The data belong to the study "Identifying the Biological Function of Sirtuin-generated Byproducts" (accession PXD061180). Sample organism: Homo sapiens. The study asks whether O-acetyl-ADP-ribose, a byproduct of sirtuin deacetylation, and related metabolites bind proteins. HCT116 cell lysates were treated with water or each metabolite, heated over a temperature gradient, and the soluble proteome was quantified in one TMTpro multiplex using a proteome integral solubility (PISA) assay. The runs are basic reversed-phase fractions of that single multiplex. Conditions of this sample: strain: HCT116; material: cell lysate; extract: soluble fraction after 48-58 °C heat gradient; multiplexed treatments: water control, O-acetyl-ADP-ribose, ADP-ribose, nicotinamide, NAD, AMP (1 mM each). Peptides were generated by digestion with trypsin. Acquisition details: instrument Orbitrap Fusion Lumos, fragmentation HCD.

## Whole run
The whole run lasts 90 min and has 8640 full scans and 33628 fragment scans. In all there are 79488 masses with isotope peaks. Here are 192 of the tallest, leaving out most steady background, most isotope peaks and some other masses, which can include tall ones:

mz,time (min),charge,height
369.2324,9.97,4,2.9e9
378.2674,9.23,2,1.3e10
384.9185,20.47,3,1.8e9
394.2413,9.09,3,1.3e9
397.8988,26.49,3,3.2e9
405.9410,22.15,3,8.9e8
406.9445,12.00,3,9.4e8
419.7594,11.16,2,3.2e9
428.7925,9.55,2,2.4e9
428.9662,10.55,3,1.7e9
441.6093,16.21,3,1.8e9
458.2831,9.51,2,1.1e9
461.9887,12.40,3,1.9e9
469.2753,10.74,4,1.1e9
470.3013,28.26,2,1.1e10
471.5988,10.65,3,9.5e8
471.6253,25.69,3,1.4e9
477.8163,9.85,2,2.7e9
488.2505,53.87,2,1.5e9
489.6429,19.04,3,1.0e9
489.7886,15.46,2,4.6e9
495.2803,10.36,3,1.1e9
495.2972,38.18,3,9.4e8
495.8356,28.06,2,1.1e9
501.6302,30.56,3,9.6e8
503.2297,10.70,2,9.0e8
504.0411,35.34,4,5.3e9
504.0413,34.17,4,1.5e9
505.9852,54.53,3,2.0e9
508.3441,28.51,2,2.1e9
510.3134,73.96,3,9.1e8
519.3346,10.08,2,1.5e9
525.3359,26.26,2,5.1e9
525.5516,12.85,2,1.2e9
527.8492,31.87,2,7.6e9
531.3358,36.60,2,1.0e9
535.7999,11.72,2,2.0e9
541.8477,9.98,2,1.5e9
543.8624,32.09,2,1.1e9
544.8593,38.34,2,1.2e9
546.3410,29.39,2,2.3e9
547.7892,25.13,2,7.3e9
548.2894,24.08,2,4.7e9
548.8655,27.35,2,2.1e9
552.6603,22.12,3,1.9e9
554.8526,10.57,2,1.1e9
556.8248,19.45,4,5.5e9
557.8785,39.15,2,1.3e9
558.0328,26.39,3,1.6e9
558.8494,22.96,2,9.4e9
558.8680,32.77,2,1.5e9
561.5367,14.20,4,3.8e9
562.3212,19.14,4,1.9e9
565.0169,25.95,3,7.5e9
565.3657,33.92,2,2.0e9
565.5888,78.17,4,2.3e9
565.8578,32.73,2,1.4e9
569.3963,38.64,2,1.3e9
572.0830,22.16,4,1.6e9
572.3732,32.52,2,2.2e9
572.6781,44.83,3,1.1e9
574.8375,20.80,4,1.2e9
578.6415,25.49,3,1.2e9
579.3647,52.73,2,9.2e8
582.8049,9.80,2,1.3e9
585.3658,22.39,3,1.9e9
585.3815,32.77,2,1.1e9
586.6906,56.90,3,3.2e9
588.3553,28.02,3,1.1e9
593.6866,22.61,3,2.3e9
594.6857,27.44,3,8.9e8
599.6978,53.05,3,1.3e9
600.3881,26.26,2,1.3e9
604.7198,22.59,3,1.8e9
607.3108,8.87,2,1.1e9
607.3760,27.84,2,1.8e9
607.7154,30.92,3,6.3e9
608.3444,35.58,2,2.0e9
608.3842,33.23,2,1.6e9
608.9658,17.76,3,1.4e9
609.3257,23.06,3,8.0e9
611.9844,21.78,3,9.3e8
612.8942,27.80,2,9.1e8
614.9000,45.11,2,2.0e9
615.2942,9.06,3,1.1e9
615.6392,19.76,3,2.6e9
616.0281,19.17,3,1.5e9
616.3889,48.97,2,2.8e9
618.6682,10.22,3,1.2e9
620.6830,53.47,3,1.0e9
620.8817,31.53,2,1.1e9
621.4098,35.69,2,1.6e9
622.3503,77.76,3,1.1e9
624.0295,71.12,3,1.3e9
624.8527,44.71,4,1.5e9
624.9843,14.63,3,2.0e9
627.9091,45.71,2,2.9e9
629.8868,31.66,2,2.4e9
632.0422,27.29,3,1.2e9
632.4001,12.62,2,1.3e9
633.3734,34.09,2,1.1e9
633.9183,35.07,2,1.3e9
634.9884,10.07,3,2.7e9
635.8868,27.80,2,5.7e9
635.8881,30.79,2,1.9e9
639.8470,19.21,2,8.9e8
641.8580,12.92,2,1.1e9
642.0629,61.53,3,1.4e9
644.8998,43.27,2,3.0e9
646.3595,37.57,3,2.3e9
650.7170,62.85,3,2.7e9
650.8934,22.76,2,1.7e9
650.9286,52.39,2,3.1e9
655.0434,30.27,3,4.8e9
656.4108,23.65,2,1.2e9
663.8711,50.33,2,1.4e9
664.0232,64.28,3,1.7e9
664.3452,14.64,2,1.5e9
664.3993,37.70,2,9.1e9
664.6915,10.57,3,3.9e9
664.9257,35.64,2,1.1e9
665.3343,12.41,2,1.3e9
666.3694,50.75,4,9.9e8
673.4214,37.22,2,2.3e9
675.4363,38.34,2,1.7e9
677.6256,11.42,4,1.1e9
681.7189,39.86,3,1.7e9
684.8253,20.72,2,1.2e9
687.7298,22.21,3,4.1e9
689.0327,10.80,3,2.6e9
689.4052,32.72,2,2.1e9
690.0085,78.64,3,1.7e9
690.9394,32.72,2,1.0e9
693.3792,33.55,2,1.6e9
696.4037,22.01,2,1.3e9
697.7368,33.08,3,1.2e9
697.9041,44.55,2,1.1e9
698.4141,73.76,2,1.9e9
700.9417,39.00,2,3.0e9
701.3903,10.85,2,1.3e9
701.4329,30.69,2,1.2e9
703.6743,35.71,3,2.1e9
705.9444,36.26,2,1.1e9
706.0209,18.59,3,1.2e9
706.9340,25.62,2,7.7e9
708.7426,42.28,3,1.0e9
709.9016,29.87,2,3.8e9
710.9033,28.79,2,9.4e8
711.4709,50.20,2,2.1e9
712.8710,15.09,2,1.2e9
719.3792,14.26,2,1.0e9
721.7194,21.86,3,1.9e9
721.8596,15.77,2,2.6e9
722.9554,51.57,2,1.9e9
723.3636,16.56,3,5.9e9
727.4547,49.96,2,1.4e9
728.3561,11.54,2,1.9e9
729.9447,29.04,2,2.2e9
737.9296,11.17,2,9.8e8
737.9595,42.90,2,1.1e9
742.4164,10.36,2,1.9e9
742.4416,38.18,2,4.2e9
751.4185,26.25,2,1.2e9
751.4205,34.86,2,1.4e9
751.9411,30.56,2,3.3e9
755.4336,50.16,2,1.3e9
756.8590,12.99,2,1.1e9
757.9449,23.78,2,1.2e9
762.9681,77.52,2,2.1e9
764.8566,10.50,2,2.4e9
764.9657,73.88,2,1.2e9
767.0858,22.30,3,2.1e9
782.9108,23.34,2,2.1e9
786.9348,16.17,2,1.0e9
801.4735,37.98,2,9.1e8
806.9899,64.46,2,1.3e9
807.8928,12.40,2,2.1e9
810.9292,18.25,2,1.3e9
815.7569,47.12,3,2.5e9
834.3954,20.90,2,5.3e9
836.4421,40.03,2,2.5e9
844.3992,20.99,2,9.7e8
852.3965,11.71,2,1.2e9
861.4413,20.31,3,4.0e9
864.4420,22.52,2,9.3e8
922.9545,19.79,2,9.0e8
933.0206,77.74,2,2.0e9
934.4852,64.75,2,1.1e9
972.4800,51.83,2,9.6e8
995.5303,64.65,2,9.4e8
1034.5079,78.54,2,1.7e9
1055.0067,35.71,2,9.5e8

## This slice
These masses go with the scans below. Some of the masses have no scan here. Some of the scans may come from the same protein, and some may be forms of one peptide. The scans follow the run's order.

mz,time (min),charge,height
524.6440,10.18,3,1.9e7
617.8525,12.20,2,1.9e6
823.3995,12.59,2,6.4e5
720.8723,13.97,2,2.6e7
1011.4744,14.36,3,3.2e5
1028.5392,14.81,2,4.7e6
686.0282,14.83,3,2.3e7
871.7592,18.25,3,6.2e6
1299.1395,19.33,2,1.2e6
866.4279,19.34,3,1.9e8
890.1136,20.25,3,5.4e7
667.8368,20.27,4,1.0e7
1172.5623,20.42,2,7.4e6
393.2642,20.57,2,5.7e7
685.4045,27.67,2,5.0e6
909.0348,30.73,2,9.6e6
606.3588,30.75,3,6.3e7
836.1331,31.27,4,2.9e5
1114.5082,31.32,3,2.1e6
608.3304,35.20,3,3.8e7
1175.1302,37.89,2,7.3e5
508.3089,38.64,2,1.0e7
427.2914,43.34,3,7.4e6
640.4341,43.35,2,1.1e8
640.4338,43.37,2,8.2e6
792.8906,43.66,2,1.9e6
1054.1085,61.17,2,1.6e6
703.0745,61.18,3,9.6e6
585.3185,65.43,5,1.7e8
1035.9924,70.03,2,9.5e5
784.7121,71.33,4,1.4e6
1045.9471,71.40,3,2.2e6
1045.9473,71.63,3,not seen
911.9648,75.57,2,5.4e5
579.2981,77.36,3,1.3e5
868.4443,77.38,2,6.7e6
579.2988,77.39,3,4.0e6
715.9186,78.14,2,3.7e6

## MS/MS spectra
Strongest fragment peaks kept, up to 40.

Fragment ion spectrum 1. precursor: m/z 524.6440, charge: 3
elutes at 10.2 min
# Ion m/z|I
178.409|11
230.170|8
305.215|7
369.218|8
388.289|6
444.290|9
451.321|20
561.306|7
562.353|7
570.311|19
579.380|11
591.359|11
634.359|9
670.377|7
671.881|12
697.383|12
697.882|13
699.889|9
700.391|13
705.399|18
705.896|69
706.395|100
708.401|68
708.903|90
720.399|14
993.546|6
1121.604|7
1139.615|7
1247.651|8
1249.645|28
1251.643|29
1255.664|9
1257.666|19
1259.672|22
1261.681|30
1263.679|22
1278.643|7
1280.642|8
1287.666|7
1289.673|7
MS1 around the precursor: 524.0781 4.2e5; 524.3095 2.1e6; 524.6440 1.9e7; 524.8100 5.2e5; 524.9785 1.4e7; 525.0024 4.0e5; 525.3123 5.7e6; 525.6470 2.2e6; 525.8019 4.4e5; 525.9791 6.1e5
Explained peaks: 305.215 (cleaved tag), 369.218 (b3(2+)), 451.321 (y1), 561.306 (b6(2+)), 562.353 (y2-NH3), 579.380 (y2), 591.359 (b2-NH3), 720.399 (b3-NH3), 993.546 (b5), 1121.604 (b6)
ID: (+304.21)-RFEQQQK(+304.21)
ID confidence: 90%
Source protein: Synergin gamma (SYNRG, Q9UMZ2)

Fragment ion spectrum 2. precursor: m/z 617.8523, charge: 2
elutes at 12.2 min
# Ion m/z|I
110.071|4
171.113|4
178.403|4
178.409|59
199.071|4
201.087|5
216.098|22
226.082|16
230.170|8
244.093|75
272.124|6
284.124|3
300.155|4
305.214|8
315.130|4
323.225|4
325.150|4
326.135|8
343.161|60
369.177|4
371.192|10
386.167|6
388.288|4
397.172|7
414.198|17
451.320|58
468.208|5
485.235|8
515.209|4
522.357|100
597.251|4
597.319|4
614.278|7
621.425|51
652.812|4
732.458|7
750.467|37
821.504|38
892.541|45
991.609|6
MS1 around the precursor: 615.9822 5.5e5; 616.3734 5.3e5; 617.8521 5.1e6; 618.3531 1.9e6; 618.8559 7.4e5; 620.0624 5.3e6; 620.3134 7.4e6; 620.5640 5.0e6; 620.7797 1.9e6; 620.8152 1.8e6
Explained peaks: 171.113 (internal VA), 201.087 (internal AE), 216.098 (a2), 226.082 (b2-H2O), 244.093 (b2), 272.124 (internal AAE), 300.155 (internal EVA), 305.214 (cleaved tag), 325.150 (b3-H2O), 326.135 (b3-NH3), 343.161 (b3), 371.192 (internal EVAA), 397.172 (b4-NH3), 414.198 (b4), 451.320 (y1), 468.208 (b5-NH3), 485.235 (b5), 522.357 (y2), 597.251 (b6-NH3), 614.278 (b6), 621.425 (y3), 732.458 (y4-H2O), 750.467 (y4), 821.504 (y5), 892.541 (y6), 991.609 (y7)
ID: NEVAAEVAK(+304.21)
ID confidence: 99%
Source protein: Methionine--tRNA ligase, cytoplasmic (MARS1, P56192)

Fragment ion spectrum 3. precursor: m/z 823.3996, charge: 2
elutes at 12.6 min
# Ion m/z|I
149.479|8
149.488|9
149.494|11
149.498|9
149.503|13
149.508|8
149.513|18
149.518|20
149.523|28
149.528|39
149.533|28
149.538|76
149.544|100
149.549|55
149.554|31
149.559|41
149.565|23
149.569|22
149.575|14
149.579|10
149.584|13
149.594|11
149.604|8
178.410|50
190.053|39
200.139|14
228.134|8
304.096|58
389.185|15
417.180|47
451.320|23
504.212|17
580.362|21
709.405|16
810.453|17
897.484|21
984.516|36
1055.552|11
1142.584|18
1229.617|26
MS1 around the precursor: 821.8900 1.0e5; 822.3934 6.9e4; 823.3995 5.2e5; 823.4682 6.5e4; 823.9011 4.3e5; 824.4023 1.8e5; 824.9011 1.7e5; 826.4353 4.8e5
Explained peaks: 190.053 (b1), 304.096 (b2), 389.185 (a3), 417.180 (b3), 451.320 (y1), 504.212 (b4), 580.362 (y2), 709.405 (y3), 810.453 (y4), 897.484 (y5), 984.516 (y6), 1055.552 (y7), 1142.584 (y8), 1229.617 (y9)
ID: (+42.01)-M(+15.99)NLSSASSTEEK(+304.21)
ID confidence: 99%
Source protein: Nucleoplasmin-2 (NPM2, Q86SE8)

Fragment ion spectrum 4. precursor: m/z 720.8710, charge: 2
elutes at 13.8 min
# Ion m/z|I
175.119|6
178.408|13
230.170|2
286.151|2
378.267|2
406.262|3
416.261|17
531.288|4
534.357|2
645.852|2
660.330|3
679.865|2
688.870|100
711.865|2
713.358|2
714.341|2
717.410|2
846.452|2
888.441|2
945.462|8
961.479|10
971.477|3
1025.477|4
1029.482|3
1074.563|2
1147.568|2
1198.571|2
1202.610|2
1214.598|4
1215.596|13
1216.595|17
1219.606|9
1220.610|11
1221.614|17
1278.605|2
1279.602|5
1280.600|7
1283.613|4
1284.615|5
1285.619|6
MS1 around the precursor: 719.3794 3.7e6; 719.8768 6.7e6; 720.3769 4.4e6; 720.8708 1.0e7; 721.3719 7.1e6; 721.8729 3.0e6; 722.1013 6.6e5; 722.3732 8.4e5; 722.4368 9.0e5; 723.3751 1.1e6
Explained peaks: 175.119 (y1), 286.151 (y2-NH3), 378.267 (a1), 406.262 (b1), 416.261 (y3), 531.288 (y4), 660.330 (y5), 688.870 (parent-CH4SO(2+)), 711.865 (parent-H2O(2+)), 717.410 (b4-CH4SO), 846.452 (b5-CH4SO), 888.441 (y7), 961.479 (b6-CH4SO), 971.477 (y8-CH4SO), 1025.477 (b6), 1074.563 (b7-CH4SO)
ID: (+304.21)-TM(+15.99)VEEDLQR
ID confidence: 90%
Source protein: Golgin subfamily A member 3 (GOLGA3, Q08378)

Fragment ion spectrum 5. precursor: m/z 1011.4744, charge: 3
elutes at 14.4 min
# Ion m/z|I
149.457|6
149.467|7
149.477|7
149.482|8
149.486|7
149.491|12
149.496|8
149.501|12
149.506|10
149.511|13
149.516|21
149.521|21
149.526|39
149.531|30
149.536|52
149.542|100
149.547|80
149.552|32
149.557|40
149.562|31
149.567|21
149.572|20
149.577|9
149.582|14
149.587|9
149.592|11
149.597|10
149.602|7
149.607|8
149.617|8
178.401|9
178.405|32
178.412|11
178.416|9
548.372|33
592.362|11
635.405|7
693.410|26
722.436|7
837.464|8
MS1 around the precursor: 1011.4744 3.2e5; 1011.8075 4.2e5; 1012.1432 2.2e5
Explained peaks: 548.372 (y2), 592.362 (b3), 635.405 (y3), 693.410 (b4), 722.436 (y4), 837.464 (y5)
ID: (+304.21)-SSLTPSSQDDSNQEDDGQDSSPK(+304.21)
ID confidence: 90%
Source protein: Ribosomal protein S6 kinase delta-1 (RPS6KC1, Q96S38)

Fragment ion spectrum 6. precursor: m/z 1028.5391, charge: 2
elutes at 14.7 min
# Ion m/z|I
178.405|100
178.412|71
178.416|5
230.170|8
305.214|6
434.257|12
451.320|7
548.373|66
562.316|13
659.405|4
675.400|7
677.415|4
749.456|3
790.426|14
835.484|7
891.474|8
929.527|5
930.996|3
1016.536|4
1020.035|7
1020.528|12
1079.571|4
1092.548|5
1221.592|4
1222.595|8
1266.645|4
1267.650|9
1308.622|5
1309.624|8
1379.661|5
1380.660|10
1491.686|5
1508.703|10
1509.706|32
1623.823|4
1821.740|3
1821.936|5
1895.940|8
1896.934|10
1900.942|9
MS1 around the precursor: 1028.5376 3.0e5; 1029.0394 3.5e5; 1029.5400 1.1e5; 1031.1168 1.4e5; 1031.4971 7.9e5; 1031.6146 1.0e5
Explained peaks: 305.214 (cleaved tag), 434.257 (b1), 451.320 (y1), 548.373 (y2), 562.316 (b2), 659.405 (y3-H2O), 675.400 (b3), 677.415 (y3), 790.426 (b4), 835.484 (y5), 891.474 (b5), 1092.548 (b7), 1221.592 (b8), 1266.645 (y9), 1308.622 (b9), 1379.661 (b10), 1491.686 (b11-NH3), 1508.703 (b11)
ID: (+304.21)-EQLDTSNESAEPK(+304.21)
ID confidence: 99%
Source protein: Tripartite motif-containing protein 44 (TRIM44, Q96DX7)

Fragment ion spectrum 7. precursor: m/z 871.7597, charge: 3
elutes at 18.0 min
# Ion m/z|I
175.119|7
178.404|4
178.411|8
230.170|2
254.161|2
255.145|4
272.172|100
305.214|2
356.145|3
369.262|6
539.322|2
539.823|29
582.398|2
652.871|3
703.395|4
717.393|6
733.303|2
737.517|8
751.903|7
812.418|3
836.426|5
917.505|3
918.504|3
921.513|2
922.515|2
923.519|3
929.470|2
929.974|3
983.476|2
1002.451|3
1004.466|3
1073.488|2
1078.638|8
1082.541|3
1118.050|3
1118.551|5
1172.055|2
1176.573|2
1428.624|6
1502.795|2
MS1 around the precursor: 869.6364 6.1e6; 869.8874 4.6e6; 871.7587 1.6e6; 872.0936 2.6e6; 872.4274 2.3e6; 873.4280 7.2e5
Explained peaks: 175.119 (y1), 254.161 (y2-H2O), 255.145 (y2-NH3), 272.172 (y2), 305.214 (cleaved tag), 356.145 (internal PEE), 369.262 (b1(2+)), 539.823 (b4(2+)), 652.871 (b6(2+)), 717.393 (b7(2+)), 737.517 (b1), 1002.451 (y8-H2O), 1078.638 (b4)
ID: (+304.21)-K(+304.21)PEDPEEC(+57.02)P(+15.99)EEVYDPR
ID confidence: 35%
Source protein: PSME3-interacting protein (PSME3IP1, Q9GZU8), if the peptide is right

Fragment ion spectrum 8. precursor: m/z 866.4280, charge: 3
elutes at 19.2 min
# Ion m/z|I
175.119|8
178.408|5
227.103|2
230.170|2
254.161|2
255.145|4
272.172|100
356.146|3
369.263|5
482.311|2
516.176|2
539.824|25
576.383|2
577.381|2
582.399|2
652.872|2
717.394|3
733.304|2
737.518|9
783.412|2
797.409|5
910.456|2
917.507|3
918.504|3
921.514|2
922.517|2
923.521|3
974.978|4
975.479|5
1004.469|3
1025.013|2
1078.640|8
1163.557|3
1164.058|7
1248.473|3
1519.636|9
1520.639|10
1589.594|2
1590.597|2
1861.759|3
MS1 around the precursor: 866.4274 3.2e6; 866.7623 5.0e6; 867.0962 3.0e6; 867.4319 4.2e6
Explained peaks: 175.119 (y1), 227.103 (internal PE), 254.161 (y2-H2O), 255.145 (y2-NH3), 272.172 (y2), 356.146 (internal PEE), 369.263 (b1(2+)), 482.311 (b3(2+)), 516.176 (internal PEEC(+57.02)), 539.824 (b4(2+)), 652.872 (b6(2+)), 717.394 (b7(2+)), 733.304 (internal PEEVYD), 737.518 (b1), 797.409 (b8(2+)), 910.456 (b10(2+)), 974.978 (b11(2+)), 975.479 (b11(2+) isotope), 1004.469 (y8), 1078.640 (b4), 1163.557 (b14(2+)), 1164.058 (b14(2+) isotope), 1519.636 (y12), 1520.639 (y12 isotope)
ID: (+304.21)-K(+304.21)PEDPEEC(+57.02)PEEVYDPR
ID confidence: 99%
Source protein: PSME3-interacting protein (PSME3IP1, Q9GZU8)

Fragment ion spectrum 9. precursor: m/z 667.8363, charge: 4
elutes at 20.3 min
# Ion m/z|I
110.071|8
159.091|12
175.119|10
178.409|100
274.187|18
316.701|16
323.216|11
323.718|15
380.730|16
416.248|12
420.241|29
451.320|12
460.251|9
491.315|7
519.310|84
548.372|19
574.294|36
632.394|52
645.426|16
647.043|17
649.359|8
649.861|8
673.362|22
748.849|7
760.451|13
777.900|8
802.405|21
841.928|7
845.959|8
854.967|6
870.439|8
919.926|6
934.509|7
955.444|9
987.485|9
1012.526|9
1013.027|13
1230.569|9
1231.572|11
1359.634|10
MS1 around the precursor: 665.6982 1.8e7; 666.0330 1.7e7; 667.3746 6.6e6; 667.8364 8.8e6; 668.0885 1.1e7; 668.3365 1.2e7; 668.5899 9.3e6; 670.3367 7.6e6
Explained peaks: 110.071 (imm. H), 175.119 (y1), 274.187 (y2), 420.241 (b1), 460.251 (y4), 491.315 (a2), 519.310 (b2), 574.294 (y5), 632.394 (b3), 673.362 (y6), 760.451 (b4), 802.405 (y7), 987.485 (y9), 1230.569 (y11), 1231.572 (y11 isotope)
ID: (+304.21)-DVLQAAAAEHQDQGQEVNGEVR
ID confidence: 99%
Source protein: Golgin subfamily A member 3 (GOLGA3, Q08378)

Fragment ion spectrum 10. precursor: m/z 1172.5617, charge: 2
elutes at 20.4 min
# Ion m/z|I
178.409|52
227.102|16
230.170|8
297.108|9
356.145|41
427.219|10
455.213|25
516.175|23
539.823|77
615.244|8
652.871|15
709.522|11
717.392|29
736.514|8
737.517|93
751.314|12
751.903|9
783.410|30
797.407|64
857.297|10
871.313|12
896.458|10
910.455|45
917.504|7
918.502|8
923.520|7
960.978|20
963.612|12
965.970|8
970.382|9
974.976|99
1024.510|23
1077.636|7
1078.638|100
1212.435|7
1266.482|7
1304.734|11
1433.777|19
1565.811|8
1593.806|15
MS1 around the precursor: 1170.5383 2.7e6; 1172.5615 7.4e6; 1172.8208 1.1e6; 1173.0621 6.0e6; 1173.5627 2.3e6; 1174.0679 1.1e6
Against scan 8, this peptide measures about 253.15 Da lighter. The peaks in common include that scan's b1, b4, b7(2+), b8(2+), b10(2+) and b11(2+). Shifted by that mass: scan 8's y8 to 751.314 (y6 here), y12 to 1266.482 (y10 here).
Explained peaks: 227.102 (internal PE), 297.108 (y2), 356.145 (internal PEE), 455.213 (internal PEEV), 516.175 (internal PEEC(+57.02)), 709.522 (a1), 717.392 (b7(2+)), 737.517 (b1), 751.314 (y6), 797.407 (b8(2+)), 910.455 (b10(2+)), 963.612 (b3), 965.970 (b11-H2O(2+)), 974.976 (b11(2+)), 1024.510 (b12(2+)), 1078.638 (b4), 1266.482 (y10), 1304.734 (b6), 1433.777 (b7), 1565.811 (a8), 1593.806 (b8)
ID: (+304.21)-K(+304.21)PEDPEEC(+57.02)PEEVYD
ID confidence: 99%
Source protein: PSME3-interacting protein (PSME3IP1, Q9GZU8)

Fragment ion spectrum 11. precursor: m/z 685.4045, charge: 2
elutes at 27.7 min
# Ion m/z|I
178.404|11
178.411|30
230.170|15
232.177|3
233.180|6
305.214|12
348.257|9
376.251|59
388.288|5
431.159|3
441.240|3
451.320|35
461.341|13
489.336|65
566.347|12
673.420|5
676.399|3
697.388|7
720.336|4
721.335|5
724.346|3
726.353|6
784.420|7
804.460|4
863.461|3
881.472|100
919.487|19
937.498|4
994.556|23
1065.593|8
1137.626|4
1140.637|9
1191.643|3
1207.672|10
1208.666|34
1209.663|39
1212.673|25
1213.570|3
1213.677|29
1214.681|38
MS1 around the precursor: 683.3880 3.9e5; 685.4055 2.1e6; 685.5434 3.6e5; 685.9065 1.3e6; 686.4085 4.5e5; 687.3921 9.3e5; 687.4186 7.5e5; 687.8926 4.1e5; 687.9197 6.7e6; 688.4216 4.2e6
Explained peaks: 305.214 (cleaved tag), 348.257 (a1), 376.251 (b1), 431.159 (internal PSMD), 441.240 (y5(2+)), 451.320 (y1), 461.341 (a2), 489.336 (b2), 566.347 (y2), 673.420 (b4), 676.399 (parent-H2O(2+)), 697.388 (y3), 784.420 (y4), 804.460 (b5), 863.461 (y5-H2O), 881.472 (y5), 919.487 (b6), 994.556 (y6)
ID: (+304.21)-ALPSMDK(+304.21)
ID confidence: 99%
Source protein: Synergin gamma (SYNRG, Q9UMZ2)

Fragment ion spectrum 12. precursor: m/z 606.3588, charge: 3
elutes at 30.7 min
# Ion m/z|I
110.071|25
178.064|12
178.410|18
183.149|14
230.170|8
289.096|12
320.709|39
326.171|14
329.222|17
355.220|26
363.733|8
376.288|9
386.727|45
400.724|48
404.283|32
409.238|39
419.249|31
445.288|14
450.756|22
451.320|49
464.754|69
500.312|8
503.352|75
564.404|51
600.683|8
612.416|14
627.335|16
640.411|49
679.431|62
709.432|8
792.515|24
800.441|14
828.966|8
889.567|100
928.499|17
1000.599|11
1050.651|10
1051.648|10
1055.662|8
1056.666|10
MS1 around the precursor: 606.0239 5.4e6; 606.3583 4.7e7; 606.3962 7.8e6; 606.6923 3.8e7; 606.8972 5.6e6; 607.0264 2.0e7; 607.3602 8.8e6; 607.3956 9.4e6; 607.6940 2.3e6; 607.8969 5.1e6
Explained peaks: 110.071 (imm. H), 289.096 (internal C(+57.02)Q), 320.709 (b3(2+)), 326.171 (internal PLD), 376.288 (a1), 400.724 (b4(2+)), 404.283 (b1), 445.288 (y5(2+)), 451.320 (y1), 464.754 (b5(2+)), 500.312 (y6-H2O(2+)), 503.352 (b2), 564.404 (y2), 600.683 (parent-NH3(3+)), 612.416 (a3), 627.335 (b8(2+)), 640.411 (b3), 679.431 (y3), 792.515 (y4), 800.441 (b4), 889.567 (y5), 928.499 (b5), 1000.599 (y6-NH3)
ID: (+304.21)-VVHC(+57.02)QPLDLK(+304.21)
ID confidence: 99%
Source protein: Protein sprouty homolog 4 (SPRY4, Q9C004)

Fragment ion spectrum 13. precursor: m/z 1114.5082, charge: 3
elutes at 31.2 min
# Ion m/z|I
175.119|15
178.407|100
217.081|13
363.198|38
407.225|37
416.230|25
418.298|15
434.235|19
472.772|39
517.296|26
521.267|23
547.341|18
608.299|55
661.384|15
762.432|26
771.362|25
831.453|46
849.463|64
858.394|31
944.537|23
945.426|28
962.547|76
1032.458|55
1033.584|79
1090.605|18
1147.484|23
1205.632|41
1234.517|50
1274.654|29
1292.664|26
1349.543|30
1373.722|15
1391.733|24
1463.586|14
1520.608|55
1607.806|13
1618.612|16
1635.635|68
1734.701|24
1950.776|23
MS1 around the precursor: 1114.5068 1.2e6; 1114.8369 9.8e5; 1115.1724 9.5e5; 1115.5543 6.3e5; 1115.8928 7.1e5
Explained peaks: 175.119 (y1), 217.081 (internal SE), 363.198 (y3), 418.298 (b1), 434.235 (y4), 521.267 (y5), 547.341 (b2), 608.299 (y6), 661.384 (b3), 762.432 (b4), 771.362 (y7), 831.453 (b5-H2O), 849.463 (b5), 858.394 (y8), 944.537 (b6-H2O), 945.426 (y9), 962.547 (b6), 1032.458 (y10), 1033.584 (b7), 1090.605 (b8), 1147.484 (y11), 1205.632 (b9), 1234.517 (y12), 1274.654 (b10-H2O), 1292.664 (b10), 1349.543 (y13), 1373.722 (b11-H2O), 1391.733 (b11), 1463.586 (y14), 1520.608 (y15), 1607.806 (b13), 1618.612 (y16-NH3), 1635.635 (y16), 1734.701 (y17), 1950.776 (y19)
ID: (+304.21)-LENTSLAGDSVSEVDGNDSDSSSYSSASTR
ID confidence: 99%
Source protein: Golgin subfamily A member 3 (GOLGA3, Q08378)

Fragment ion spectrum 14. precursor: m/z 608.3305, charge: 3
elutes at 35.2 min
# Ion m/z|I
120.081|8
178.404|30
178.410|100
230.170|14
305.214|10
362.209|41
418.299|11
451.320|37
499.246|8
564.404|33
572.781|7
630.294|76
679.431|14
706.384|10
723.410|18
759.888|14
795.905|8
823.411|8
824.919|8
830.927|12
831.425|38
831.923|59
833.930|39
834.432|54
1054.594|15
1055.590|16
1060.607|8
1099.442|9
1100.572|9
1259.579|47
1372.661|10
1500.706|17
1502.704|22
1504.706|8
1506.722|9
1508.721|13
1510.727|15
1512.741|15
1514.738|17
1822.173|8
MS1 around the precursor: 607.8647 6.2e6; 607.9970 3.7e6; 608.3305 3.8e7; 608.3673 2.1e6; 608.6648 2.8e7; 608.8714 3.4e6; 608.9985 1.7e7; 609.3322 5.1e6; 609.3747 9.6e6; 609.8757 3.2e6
Explained peaks: 120.081 (imm. F), 305.214 (cleaved tag), 362.209 (b3(2+)), 451.320 (y1), 499.246 (b5(2+)), 564.404 (y2), 572.781 (b6(2+)), 630.294 (b7(2+)), 679.431 (y3), 706.384 (b3-NH3), 723.410 (b3), 1100.572 (y6), 1259.579 (b7), 1372.661 (b8)
ID: (+304.21)-RFDC(+57.02)NFDLK(+304.21)
ID confidence: 99%
Source protein: E3 ubiquitin-protein ligase RNF167 (RNF167, Q9H6Y7)

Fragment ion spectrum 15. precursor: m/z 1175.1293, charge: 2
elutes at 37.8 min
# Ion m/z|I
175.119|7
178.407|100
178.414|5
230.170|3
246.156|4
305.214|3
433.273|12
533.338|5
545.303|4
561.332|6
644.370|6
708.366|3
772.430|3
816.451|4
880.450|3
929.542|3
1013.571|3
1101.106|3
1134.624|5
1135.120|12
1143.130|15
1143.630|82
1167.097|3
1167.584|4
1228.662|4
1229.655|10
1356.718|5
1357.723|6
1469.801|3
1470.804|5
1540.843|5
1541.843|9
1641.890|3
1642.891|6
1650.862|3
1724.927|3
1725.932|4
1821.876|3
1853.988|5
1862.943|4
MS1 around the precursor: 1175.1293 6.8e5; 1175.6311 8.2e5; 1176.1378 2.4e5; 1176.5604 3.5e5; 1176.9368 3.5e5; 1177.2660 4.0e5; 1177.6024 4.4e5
Explained peaks: 175.119 (y1), 305.214 (cleaved tag), 433.273 (b1), 533.338 (a2), 545.303 (y4), 561.332 (b2), 644.370 (y5), 708.366 (b3), 772.430 (y6), 816.451 (b5-CH4SO), 880.450 (b5), 929.542 (b6-CH4SO), 1013.571 (y8), 1143.130 (parent-CH4SO(2+)), 1228.662 (y10), 1356.718 (y11), 1357.723 (y11 isotope), 1469.801 (y12), 1470.804 (y12 isotope), 1540.843 (y13), 1541.843 (y13 isotope), 1641.890 (y14), 1642.891 (y14 isotope), 1724.927 (y15-CH4SO), 1725.932 (y15-CH4SO isotope)
ID: (+304.21)-QQM(+15.99)TALQSQLQQVQLER
ID confidence: 99%
Source protein: Golgin subfamily A member 3 (GOLGA3, Q08378)

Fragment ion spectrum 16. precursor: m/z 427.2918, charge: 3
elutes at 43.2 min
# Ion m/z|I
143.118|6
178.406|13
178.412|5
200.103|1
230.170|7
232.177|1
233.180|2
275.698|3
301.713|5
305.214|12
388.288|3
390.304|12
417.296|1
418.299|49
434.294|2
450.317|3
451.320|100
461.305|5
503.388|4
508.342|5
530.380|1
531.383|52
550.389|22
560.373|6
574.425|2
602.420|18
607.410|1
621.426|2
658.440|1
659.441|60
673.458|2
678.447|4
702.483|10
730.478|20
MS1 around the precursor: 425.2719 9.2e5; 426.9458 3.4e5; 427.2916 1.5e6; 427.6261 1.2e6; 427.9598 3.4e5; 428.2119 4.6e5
Explained peaks: 200.103 (internal AGA), 275.698 (y2(2+)), 305.214 (cleaved tag), 390.304 (a1), 418.299 (b1), 434.294 (y1-NH3), 451.320 (y1), 503.388 (a2), 531.383 (b2), 550.389 (y2), 574.425 (a3), 602.420 (b3), 621.426 (y3), 659.441 (b4), 678.447 (y4), 702.483 (a5), 730.478 (b5)
ID: (+304.21)-LLAGAVK(+304.21)
ID confidence: 99%
Source protein: PSME3-interacting protein (PSME3IP1, Q9GZU8)

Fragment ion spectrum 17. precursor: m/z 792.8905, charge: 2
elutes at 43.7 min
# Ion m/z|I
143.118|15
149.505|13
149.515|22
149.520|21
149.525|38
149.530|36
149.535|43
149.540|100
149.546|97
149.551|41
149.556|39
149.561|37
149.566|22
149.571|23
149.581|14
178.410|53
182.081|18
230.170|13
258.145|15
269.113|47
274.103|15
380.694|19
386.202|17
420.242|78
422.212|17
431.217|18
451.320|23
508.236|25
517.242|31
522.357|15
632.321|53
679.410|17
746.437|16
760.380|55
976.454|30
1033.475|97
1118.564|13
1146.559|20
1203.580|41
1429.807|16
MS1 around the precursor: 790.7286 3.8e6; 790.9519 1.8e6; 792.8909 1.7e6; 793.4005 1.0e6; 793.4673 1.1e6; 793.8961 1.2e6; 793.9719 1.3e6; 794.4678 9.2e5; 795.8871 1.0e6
Explained peaks: 182.081 (y1), 258.145 (internal GLS), 269.113 (y2), 274.103 (internal TDG), 420.242 (b1), 632.321 (b3), 760.380 (b4), 976.454 (b6), 1033.475 (b7), 1118.564 (a8), 1146.559 (b8), 1203.580 (b9)
ID: (+304.21)-DPDQTDGLGLSY
ID confidence: 99%
Source protein: Gelsolin (GSN, P06396)

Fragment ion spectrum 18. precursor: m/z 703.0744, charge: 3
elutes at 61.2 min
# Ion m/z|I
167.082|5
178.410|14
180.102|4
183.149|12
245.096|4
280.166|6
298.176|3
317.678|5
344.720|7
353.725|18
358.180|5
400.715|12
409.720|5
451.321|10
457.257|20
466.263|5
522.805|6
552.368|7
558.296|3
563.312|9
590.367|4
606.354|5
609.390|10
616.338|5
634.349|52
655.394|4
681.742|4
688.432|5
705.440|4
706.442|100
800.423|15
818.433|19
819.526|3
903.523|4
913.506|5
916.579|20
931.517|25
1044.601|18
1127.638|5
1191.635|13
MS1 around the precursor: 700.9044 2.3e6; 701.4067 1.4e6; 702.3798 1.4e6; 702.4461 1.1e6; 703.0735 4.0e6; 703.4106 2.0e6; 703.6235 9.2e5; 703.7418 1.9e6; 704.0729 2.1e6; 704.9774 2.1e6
Explained peaks: 245.096 (internal M(+15.99)P), 280.166 (internal PSL-H2O), 298.176 (internal PSL), 344.720 (y4-H2O(2+)), 353.725 (y4(2+)), 358.180 (internal LM(+15.99)P), 451.321 (y1), 466.263 (internal PLPGT), 552.368 (y2), 558.296 (internal PSLLM(+15.99)), 563.312 (b3), 606.354 (a4), 609.390 (y3), 616.338 (b4-H2O), 634.349 (b4), 681.742 (parent-CH4SO(3+)), 688.432 (y4-H2O), 706.442 (y4), 800.423 (b6-H2O), 818.433 (b6), 819.526 (y5), 903.523 (a7), 913.506 (b7-H2O), 916.579 (y6), 931.517 (b7), 1044.601 (b8), 1127.638 (b9-CH4SO), 1191.635 (b9)
ID: (+304.21)-GNSAPSLLM(+15.99)PLPGTK(+304.21)
ID confidence: 99%
Source protein: Synergin gamma (SYNRG, Q9UMZ2)

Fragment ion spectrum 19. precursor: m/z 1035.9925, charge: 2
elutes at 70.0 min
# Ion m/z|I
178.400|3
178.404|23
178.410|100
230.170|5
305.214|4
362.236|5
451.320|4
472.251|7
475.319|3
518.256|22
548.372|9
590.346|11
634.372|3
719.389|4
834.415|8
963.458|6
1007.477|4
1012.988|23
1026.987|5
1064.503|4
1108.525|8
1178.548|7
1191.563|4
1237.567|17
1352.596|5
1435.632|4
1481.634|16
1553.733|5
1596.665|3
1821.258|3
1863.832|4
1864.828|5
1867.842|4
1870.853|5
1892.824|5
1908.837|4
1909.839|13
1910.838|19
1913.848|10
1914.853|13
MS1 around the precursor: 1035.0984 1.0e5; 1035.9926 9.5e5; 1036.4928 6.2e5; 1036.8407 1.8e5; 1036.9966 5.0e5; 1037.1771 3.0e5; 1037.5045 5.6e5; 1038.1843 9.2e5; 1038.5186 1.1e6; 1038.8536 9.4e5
Explained peaks: 305.214 (cleaved tag), 362.236 (b1), 475.319 (b2), 518.256 (y4), 590.346 (b3), 719.389 (b4), 834.415 (b5), 963.458 (b6), 1007.477 (y8), 1026.987 (parent-H2O(2+)), 1064.503 (b7), 1108.525 (y9), 1178.548 (b8), 1237.567 (y10), 1352.596 (y11), 1481.634 (y12), 1553.733 (b11), 1596.665 (y13)
ID: (+304.21)-GLDEDETNFLDEVS(+27.99)R
ID confidence: 85%
Source protein: PSME3-interacting protein (PSME3IP1, Q9GZU8)

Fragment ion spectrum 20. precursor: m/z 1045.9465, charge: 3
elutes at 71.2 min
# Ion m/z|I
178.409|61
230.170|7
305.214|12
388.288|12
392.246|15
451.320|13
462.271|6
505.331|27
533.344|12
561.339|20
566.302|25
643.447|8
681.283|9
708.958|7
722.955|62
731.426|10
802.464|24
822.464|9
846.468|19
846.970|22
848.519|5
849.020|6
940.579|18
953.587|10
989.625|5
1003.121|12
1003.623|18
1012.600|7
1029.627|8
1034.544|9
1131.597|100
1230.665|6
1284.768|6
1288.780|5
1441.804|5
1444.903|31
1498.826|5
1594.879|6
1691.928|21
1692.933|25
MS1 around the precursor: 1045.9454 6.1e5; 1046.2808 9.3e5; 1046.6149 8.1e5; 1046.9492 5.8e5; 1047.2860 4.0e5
Explained peaks: 305.214 (cleaved tag), 392.246 (b1), 451.320 (y1), 462.271 (internal PPGPL), 505.331 (b2), 561.339 (internal PPGPLV), 566.302 (y7(2+)), 643.447 (internal PLK(+304.21)), 681.283 (internal PPDQQD), 722.955 (b8(2+)), 731.426 (b4), 802.464 (b5), 822.464 (y4), 846.468 (y13(2+)), 846.970 (y13(2+) isotope), 848.519 (b11(2+)), 849.020 (b11(2+) isotope), 940.579 (internal PEAPLK(+304.21)), 953.587 (b13(2+)), 1003.121 (b14(2+)), 1003.623 (b14(2+) isotope), 1012.600 (b7), 1034.544 (y6), 1131.597 (y7), 1230.665 (y8), 1444.903 (b8), 1594.879 (y12), 1691.928 (y13), 1692.933 (y13 isotope)
ID: (+304.21)-SLPEAPLK(+304.21)PPGPLVPPDQQDK(+304.21)
ID confidence: 99%
Source protein: Golgin subfamily A member 3 (GOLGA3, Q08378)

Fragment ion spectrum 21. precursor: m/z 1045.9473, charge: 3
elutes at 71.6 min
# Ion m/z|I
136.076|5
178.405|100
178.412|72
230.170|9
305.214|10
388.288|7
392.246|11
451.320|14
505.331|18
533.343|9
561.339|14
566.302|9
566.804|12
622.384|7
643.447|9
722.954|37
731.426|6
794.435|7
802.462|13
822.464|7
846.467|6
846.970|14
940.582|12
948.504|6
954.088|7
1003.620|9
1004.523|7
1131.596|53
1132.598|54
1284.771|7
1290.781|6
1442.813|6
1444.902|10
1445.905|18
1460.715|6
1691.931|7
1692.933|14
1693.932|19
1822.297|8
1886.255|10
The same precursor as scan 20 and at about the same time. Recurring here: scan 20's b8, b8(2+), y1, y4, y7, y7(2+), y13 and y13(2+).
Explained peaks: 305.214 (cleaved tag), 392.246 (b1), 451.320 (y1), 505.331 (b2), 561.339 (internal PPGPLV), 566.302 (y7(2+)), 566.804 (y7(2+) isotope), 643.447 (internal PLK(+304.21)), 722.954 (b8(2+)), 731.426 (b4), 802.462 (b5), 822.464 (y4), 846.467 (y13(2+)), 940.582 (internal PEAPLK(+304.21)), 1131.596 (y7), 1132.598 (y7 isotope), 1444.902 (b8), 1691.931 (y13), 1692.933 (y13 isotope), 1693.932 (y13 2nd isotope)
ID: (+304.21)-SLPEAPLK(+304.21)PPGPLVPPDQQDK(+304.21)
ID confidence: 90%
Source protein: Golgin subfamily A member 3 (GOLGA3, Q08378)

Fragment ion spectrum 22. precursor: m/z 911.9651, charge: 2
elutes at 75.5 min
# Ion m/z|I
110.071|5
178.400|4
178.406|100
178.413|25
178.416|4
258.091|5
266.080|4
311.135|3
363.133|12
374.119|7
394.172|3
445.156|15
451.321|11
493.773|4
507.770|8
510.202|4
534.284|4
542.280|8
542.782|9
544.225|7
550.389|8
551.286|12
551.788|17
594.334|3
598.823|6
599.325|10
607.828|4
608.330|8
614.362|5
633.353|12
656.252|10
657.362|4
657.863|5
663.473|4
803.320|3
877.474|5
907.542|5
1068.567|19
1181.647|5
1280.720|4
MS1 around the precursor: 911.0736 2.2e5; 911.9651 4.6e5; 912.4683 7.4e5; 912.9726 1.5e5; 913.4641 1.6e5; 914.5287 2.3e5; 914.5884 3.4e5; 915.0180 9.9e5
Explained peaks: 110.071 (imm. H), 266.080 (y2), 363.133 (y3), 507.770 (b6(2+)), 510.202 (y4), 534.284 (b2), 542.280 (b7-H2O(2+)), 542.782 (b7-H2O(2+) isotope), 551.286 (b7(2+)), 598.823 (b8-H2O(2+)), 607.828 (b8(2+)), 633.353 (b3), 657.362 (b9(2+)), 657.863 (b9(2+) isotope), 877.474 (b5)
ID: (+304.21)-DNVPFHSLVFPC(+57.02)S
ID confidence: 90%
Source protein: Methionine--tRNA ligase, cytoplasmic (MARS1, P56192)

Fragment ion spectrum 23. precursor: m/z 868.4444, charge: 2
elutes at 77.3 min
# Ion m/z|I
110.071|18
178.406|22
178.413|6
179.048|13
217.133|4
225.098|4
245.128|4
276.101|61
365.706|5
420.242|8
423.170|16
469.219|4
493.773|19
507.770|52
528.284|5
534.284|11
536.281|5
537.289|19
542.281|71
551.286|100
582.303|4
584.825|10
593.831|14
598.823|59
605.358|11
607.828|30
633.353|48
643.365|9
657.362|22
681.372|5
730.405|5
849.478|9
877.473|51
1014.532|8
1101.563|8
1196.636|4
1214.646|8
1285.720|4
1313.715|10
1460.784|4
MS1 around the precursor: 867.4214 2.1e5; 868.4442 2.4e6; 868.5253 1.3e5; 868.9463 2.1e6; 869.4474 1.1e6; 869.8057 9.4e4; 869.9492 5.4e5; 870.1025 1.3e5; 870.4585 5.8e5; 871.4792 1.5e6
Relative to scan 22, the neutral mass is about 87.04 Da lighter. Shared peaks include scan 22's b2, b3, b5, b6(2+), b7(2+), b8(2+) and b9(2+). Shifted by that mass: scan 22's y4 to 423.170 (y3 here).
Explained peaks: 110.071 (imm. H), 179.048 (y1), 217.133 (internal PF-CO), 225.098 (internal HS), 245.128 (internal PF), 276.101 (y2), 420.242 (b1), 423.170 (y3), 469.219 (internal PFHS), 507.770 (b6(2+)), 534.284 (b2), 542.281 (b7-H2O(2+)), 551.286 (b7(2+)), 582.303 (internal PFHSL), 598.823 (b8-H2O(2+)), 605.358 (a3), 607.828 (b8(2+)), 633.353 (b3), 657.362 (b9(2+)), 681.372 (internal PFHSLV), 730.405 (b4), 849.478 (a5), 877.473 (b5), 1014.532 (b6), 1101.563 (b7), 1196.636 (b8-H2O), 1214.646 (b8), 1285.720 (a9), 1313.715 (b9), 1460.784 (b10)
ID: (+304.21)-DNVPFHSLVFPC(+57.02)
ID confidence: 99%
Source protein: Methionine--tRNA ligase, cytoplasmic (MARS1, P56192)

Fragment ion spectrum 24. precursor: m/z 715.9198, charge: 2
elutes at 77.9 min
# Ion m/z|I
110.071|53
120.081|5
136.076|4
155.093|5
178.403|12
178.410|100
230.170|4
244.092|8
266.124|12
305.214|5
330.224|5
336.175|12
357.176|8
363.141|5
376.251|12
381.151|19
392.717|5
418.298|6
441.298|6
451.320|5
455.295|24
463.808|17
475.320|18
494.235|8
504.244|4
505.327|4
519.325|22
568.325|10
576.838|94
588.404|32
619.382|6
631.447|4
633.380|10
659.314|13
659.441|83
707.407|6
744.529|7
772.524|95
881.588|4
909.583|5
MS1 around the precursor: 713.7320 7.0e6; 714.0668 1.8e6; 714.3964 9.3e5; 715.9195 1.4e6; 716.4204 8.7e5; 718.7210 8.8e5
Explained peaks: 110.071 (imm. H), 120.081 (imm. F), 244.092 (internal QD), 266.124 (internal HQ), 305.214 (cleaved tag), 357.176 (internal QDL), 376.251 (b1), 381.151 (internal HQD), 455.295 (b6(2+)), 475.320 (b2), 494.235 (internal LHQD), 504.244 (y4-H2O), 519.325 (b7(2+)), 568.325 (b8-NH3(2+)), 576.838 (b8(2+)), 588.404 (b3), 631.447 (a4), 633.380 (b9(2+)), 659.314 (y5), 659.441 (b4), 707.407 (parent-NH3(2+)), 744.529 (a5), 772.524 (b5), 881.588 (a6), 909.583 (b6)
ID: (+304.21)-AVLALHQDLF
ID confidence: 99%
Source protein: Serine/threonine-protein kinase mTOR (MTOR, P42345)

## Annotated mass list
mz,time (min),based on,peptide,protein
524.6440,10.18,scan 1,(+304.21)-RFEQQQK(+304.21),SYNRG
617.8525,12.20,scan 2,NEVAAEVAK(+304.21),MARS1
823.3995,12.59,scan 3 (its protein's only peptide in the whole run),(+42.01)-M(+15.99)NLSSASSTEEK(+304.21),NPM2 (rests on one peptide)
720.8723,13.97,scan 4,(+304.21)-TM(+15.99)VEEDLQR,GOLGA3
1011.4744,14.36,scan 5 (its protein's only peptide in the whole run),(+304.21)-SSLTPSSQDDSNQEDDGQDSSPK(+304.21),RPS6KC1 (rests on one peptide)
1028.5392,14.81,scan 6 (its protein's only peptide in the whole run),(+304.21)-EQLDTSNESAEPK(+304.21),TRIM44 (rests on one peptide)
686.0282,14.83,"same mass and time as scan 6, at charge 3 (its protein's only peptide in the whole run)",(+304.21)-EQLDTSNESAEPK(+304.21),TRIM44 (rests on one peptide)
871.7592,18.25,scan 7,(+304.21)-K(+304.21)PEDPEEC(+57.02)P(+15.99)EEVYDPR (only a guess),"PSME3IP1, if the peptide is right"
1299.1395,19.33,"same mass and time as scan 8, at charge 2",(+304.21)-K(+304.21)PEDPEEC(+57.02)PEEVYDPR,PSME3IP1
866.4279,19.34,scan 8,(+304.21)-K(+304.21)PEDPEEC(+57.02)PEEVYDPR,PSME3IP1
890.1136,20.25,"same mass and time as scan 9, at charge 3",(+304.21)-DVLQAAAAEHQDQGQEVNGEVR,GOLGA3
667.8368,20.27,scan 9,(+304.21)-DVLQAAAAEHQDQGQEVNGEVR,GOLGA3
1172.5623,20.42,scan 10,(+304.21)-K(+304.21)PEDPEEC(+57.02)PEEVYD,PSME3IP1
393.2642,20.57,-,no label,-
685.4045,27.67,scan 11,(+304.21)-ALPSMDK(+304.21),SYNRG
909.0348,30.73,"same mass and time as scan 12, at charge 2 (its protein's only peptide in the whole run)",(+304.21)-VVHC(+57.02)QPLDLK(+304.21),SPRY4 (rests on one peptide)
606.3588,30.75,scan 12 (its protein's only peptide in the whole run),(+304.21)-VVHC(+57.02)QPLDLK(+304.21),SPRY4 (rests on one peptide)
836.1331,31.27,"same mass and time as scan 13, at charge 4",(+304.21)-LENTSLAGDSVSEVDGNDSDSSSYSSASTR,GOLGA3
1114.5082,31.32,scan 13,(+304.21)-LENTSLAGDSVSEVDGNDSDSSSYSSASTR,GOLGA3
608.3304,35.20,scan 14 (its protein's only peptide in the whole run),(+304.21)-RFDC(+57.02)NFDLK(+304.21),RNF167 (rests on one peptide)
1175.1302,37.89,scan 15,(+304.21)-QQM(+15.99)TALQSQLQQVQLER,GOLGA3
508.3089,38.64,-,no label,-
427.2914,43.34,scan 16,(+304.21)-LLAGAVK(+304.21),PSME3IP1
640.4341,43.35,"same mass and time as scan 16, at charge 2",(+304.21)-LLAGAVK(+304.21),PSME3IP1
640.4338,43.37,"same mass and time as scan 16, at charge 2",(+304.21)-LLAGAVK(+304.21),PSME3IP1
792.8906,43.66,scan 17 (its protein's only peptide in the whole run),(+304.21)-DPDQTDGLGLSY,GSN (rests on one peptide)
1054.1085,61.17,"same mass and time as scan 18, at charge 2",(+304.21)-GNSAPSLLM(+15.99)PLPGTK(+304.21),SYNRG
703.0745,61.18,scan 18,(+304.21)-GNSAPSLLM(+15.99)PLPGTK(+304.21),SYNRG
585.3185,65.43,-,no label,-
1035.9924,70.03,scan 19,(+304.21)-GLDEDETNFLDEVS(+27.99)R,PSME3IP1
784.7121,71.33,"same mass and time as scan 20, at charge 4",(+304.21)-SLPEAPLK(+304.21)PPGPLVPPDQQDK(+304.21),GOLGA3
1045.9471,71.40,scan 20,(+304.21)-SLPEAPLK(+304.21)PPGPLVPPDQQDK(+304.21),GOLGA3
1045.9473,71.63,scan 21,(+304.21)-SLPEAPLK(+304.21)PPGPLVPPDQQDK(+304.21),GOLGA3
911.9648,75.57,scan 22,(+304.21)-DNVPFHSLVFPC(+57.02)S,MARS1
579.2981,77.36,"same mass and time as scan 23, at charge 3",(+304.21)-DNVPFHSLVFPC(+57.02),MARS1
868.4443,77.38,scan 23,(+304.21)-DNVPFHSLVFPC(+57.02),MARS1
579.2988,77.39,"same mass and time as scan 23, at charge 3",(+304.21)-DNVPFHSLVFPC(+57.02),MARS1
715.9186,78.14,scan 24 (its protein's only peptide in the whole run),(+304.21)-AVLALHQDLF,MTOR (rests on one peptide)

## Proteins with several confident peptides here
- Scans 1, 11 and 18: 3 peptides of Synergin gamma (SYNRG, Q9UMZ2). These scans cover residues 126-132 and 492-513 of its 1314 residues.
- Scans 2, 22 and 23: 3 peptides of Methionine--tRNA ligase, cytoplasmic (MARS1, P56192). These scans cover residues 555-567 and 867-875 of its 900 residues.
- Scans 4, 9, 13, 15, 20 and 21: 5 peptides of Golgin subfamily A member 3 (GOLGA3, Q08378). These scans cover residues 22-42, 297-326, 363-384, 538-554 and 664-672 of its 1498 residues.
- Scans 8, 10, 16 and 19: 4 peptides of PSME3-interacting protein (PSME3IP1, Q9GZU8). These scans cover residues 37-52, 81-95 and 152-158 of its 254 residues. Scan 7 may belong here too.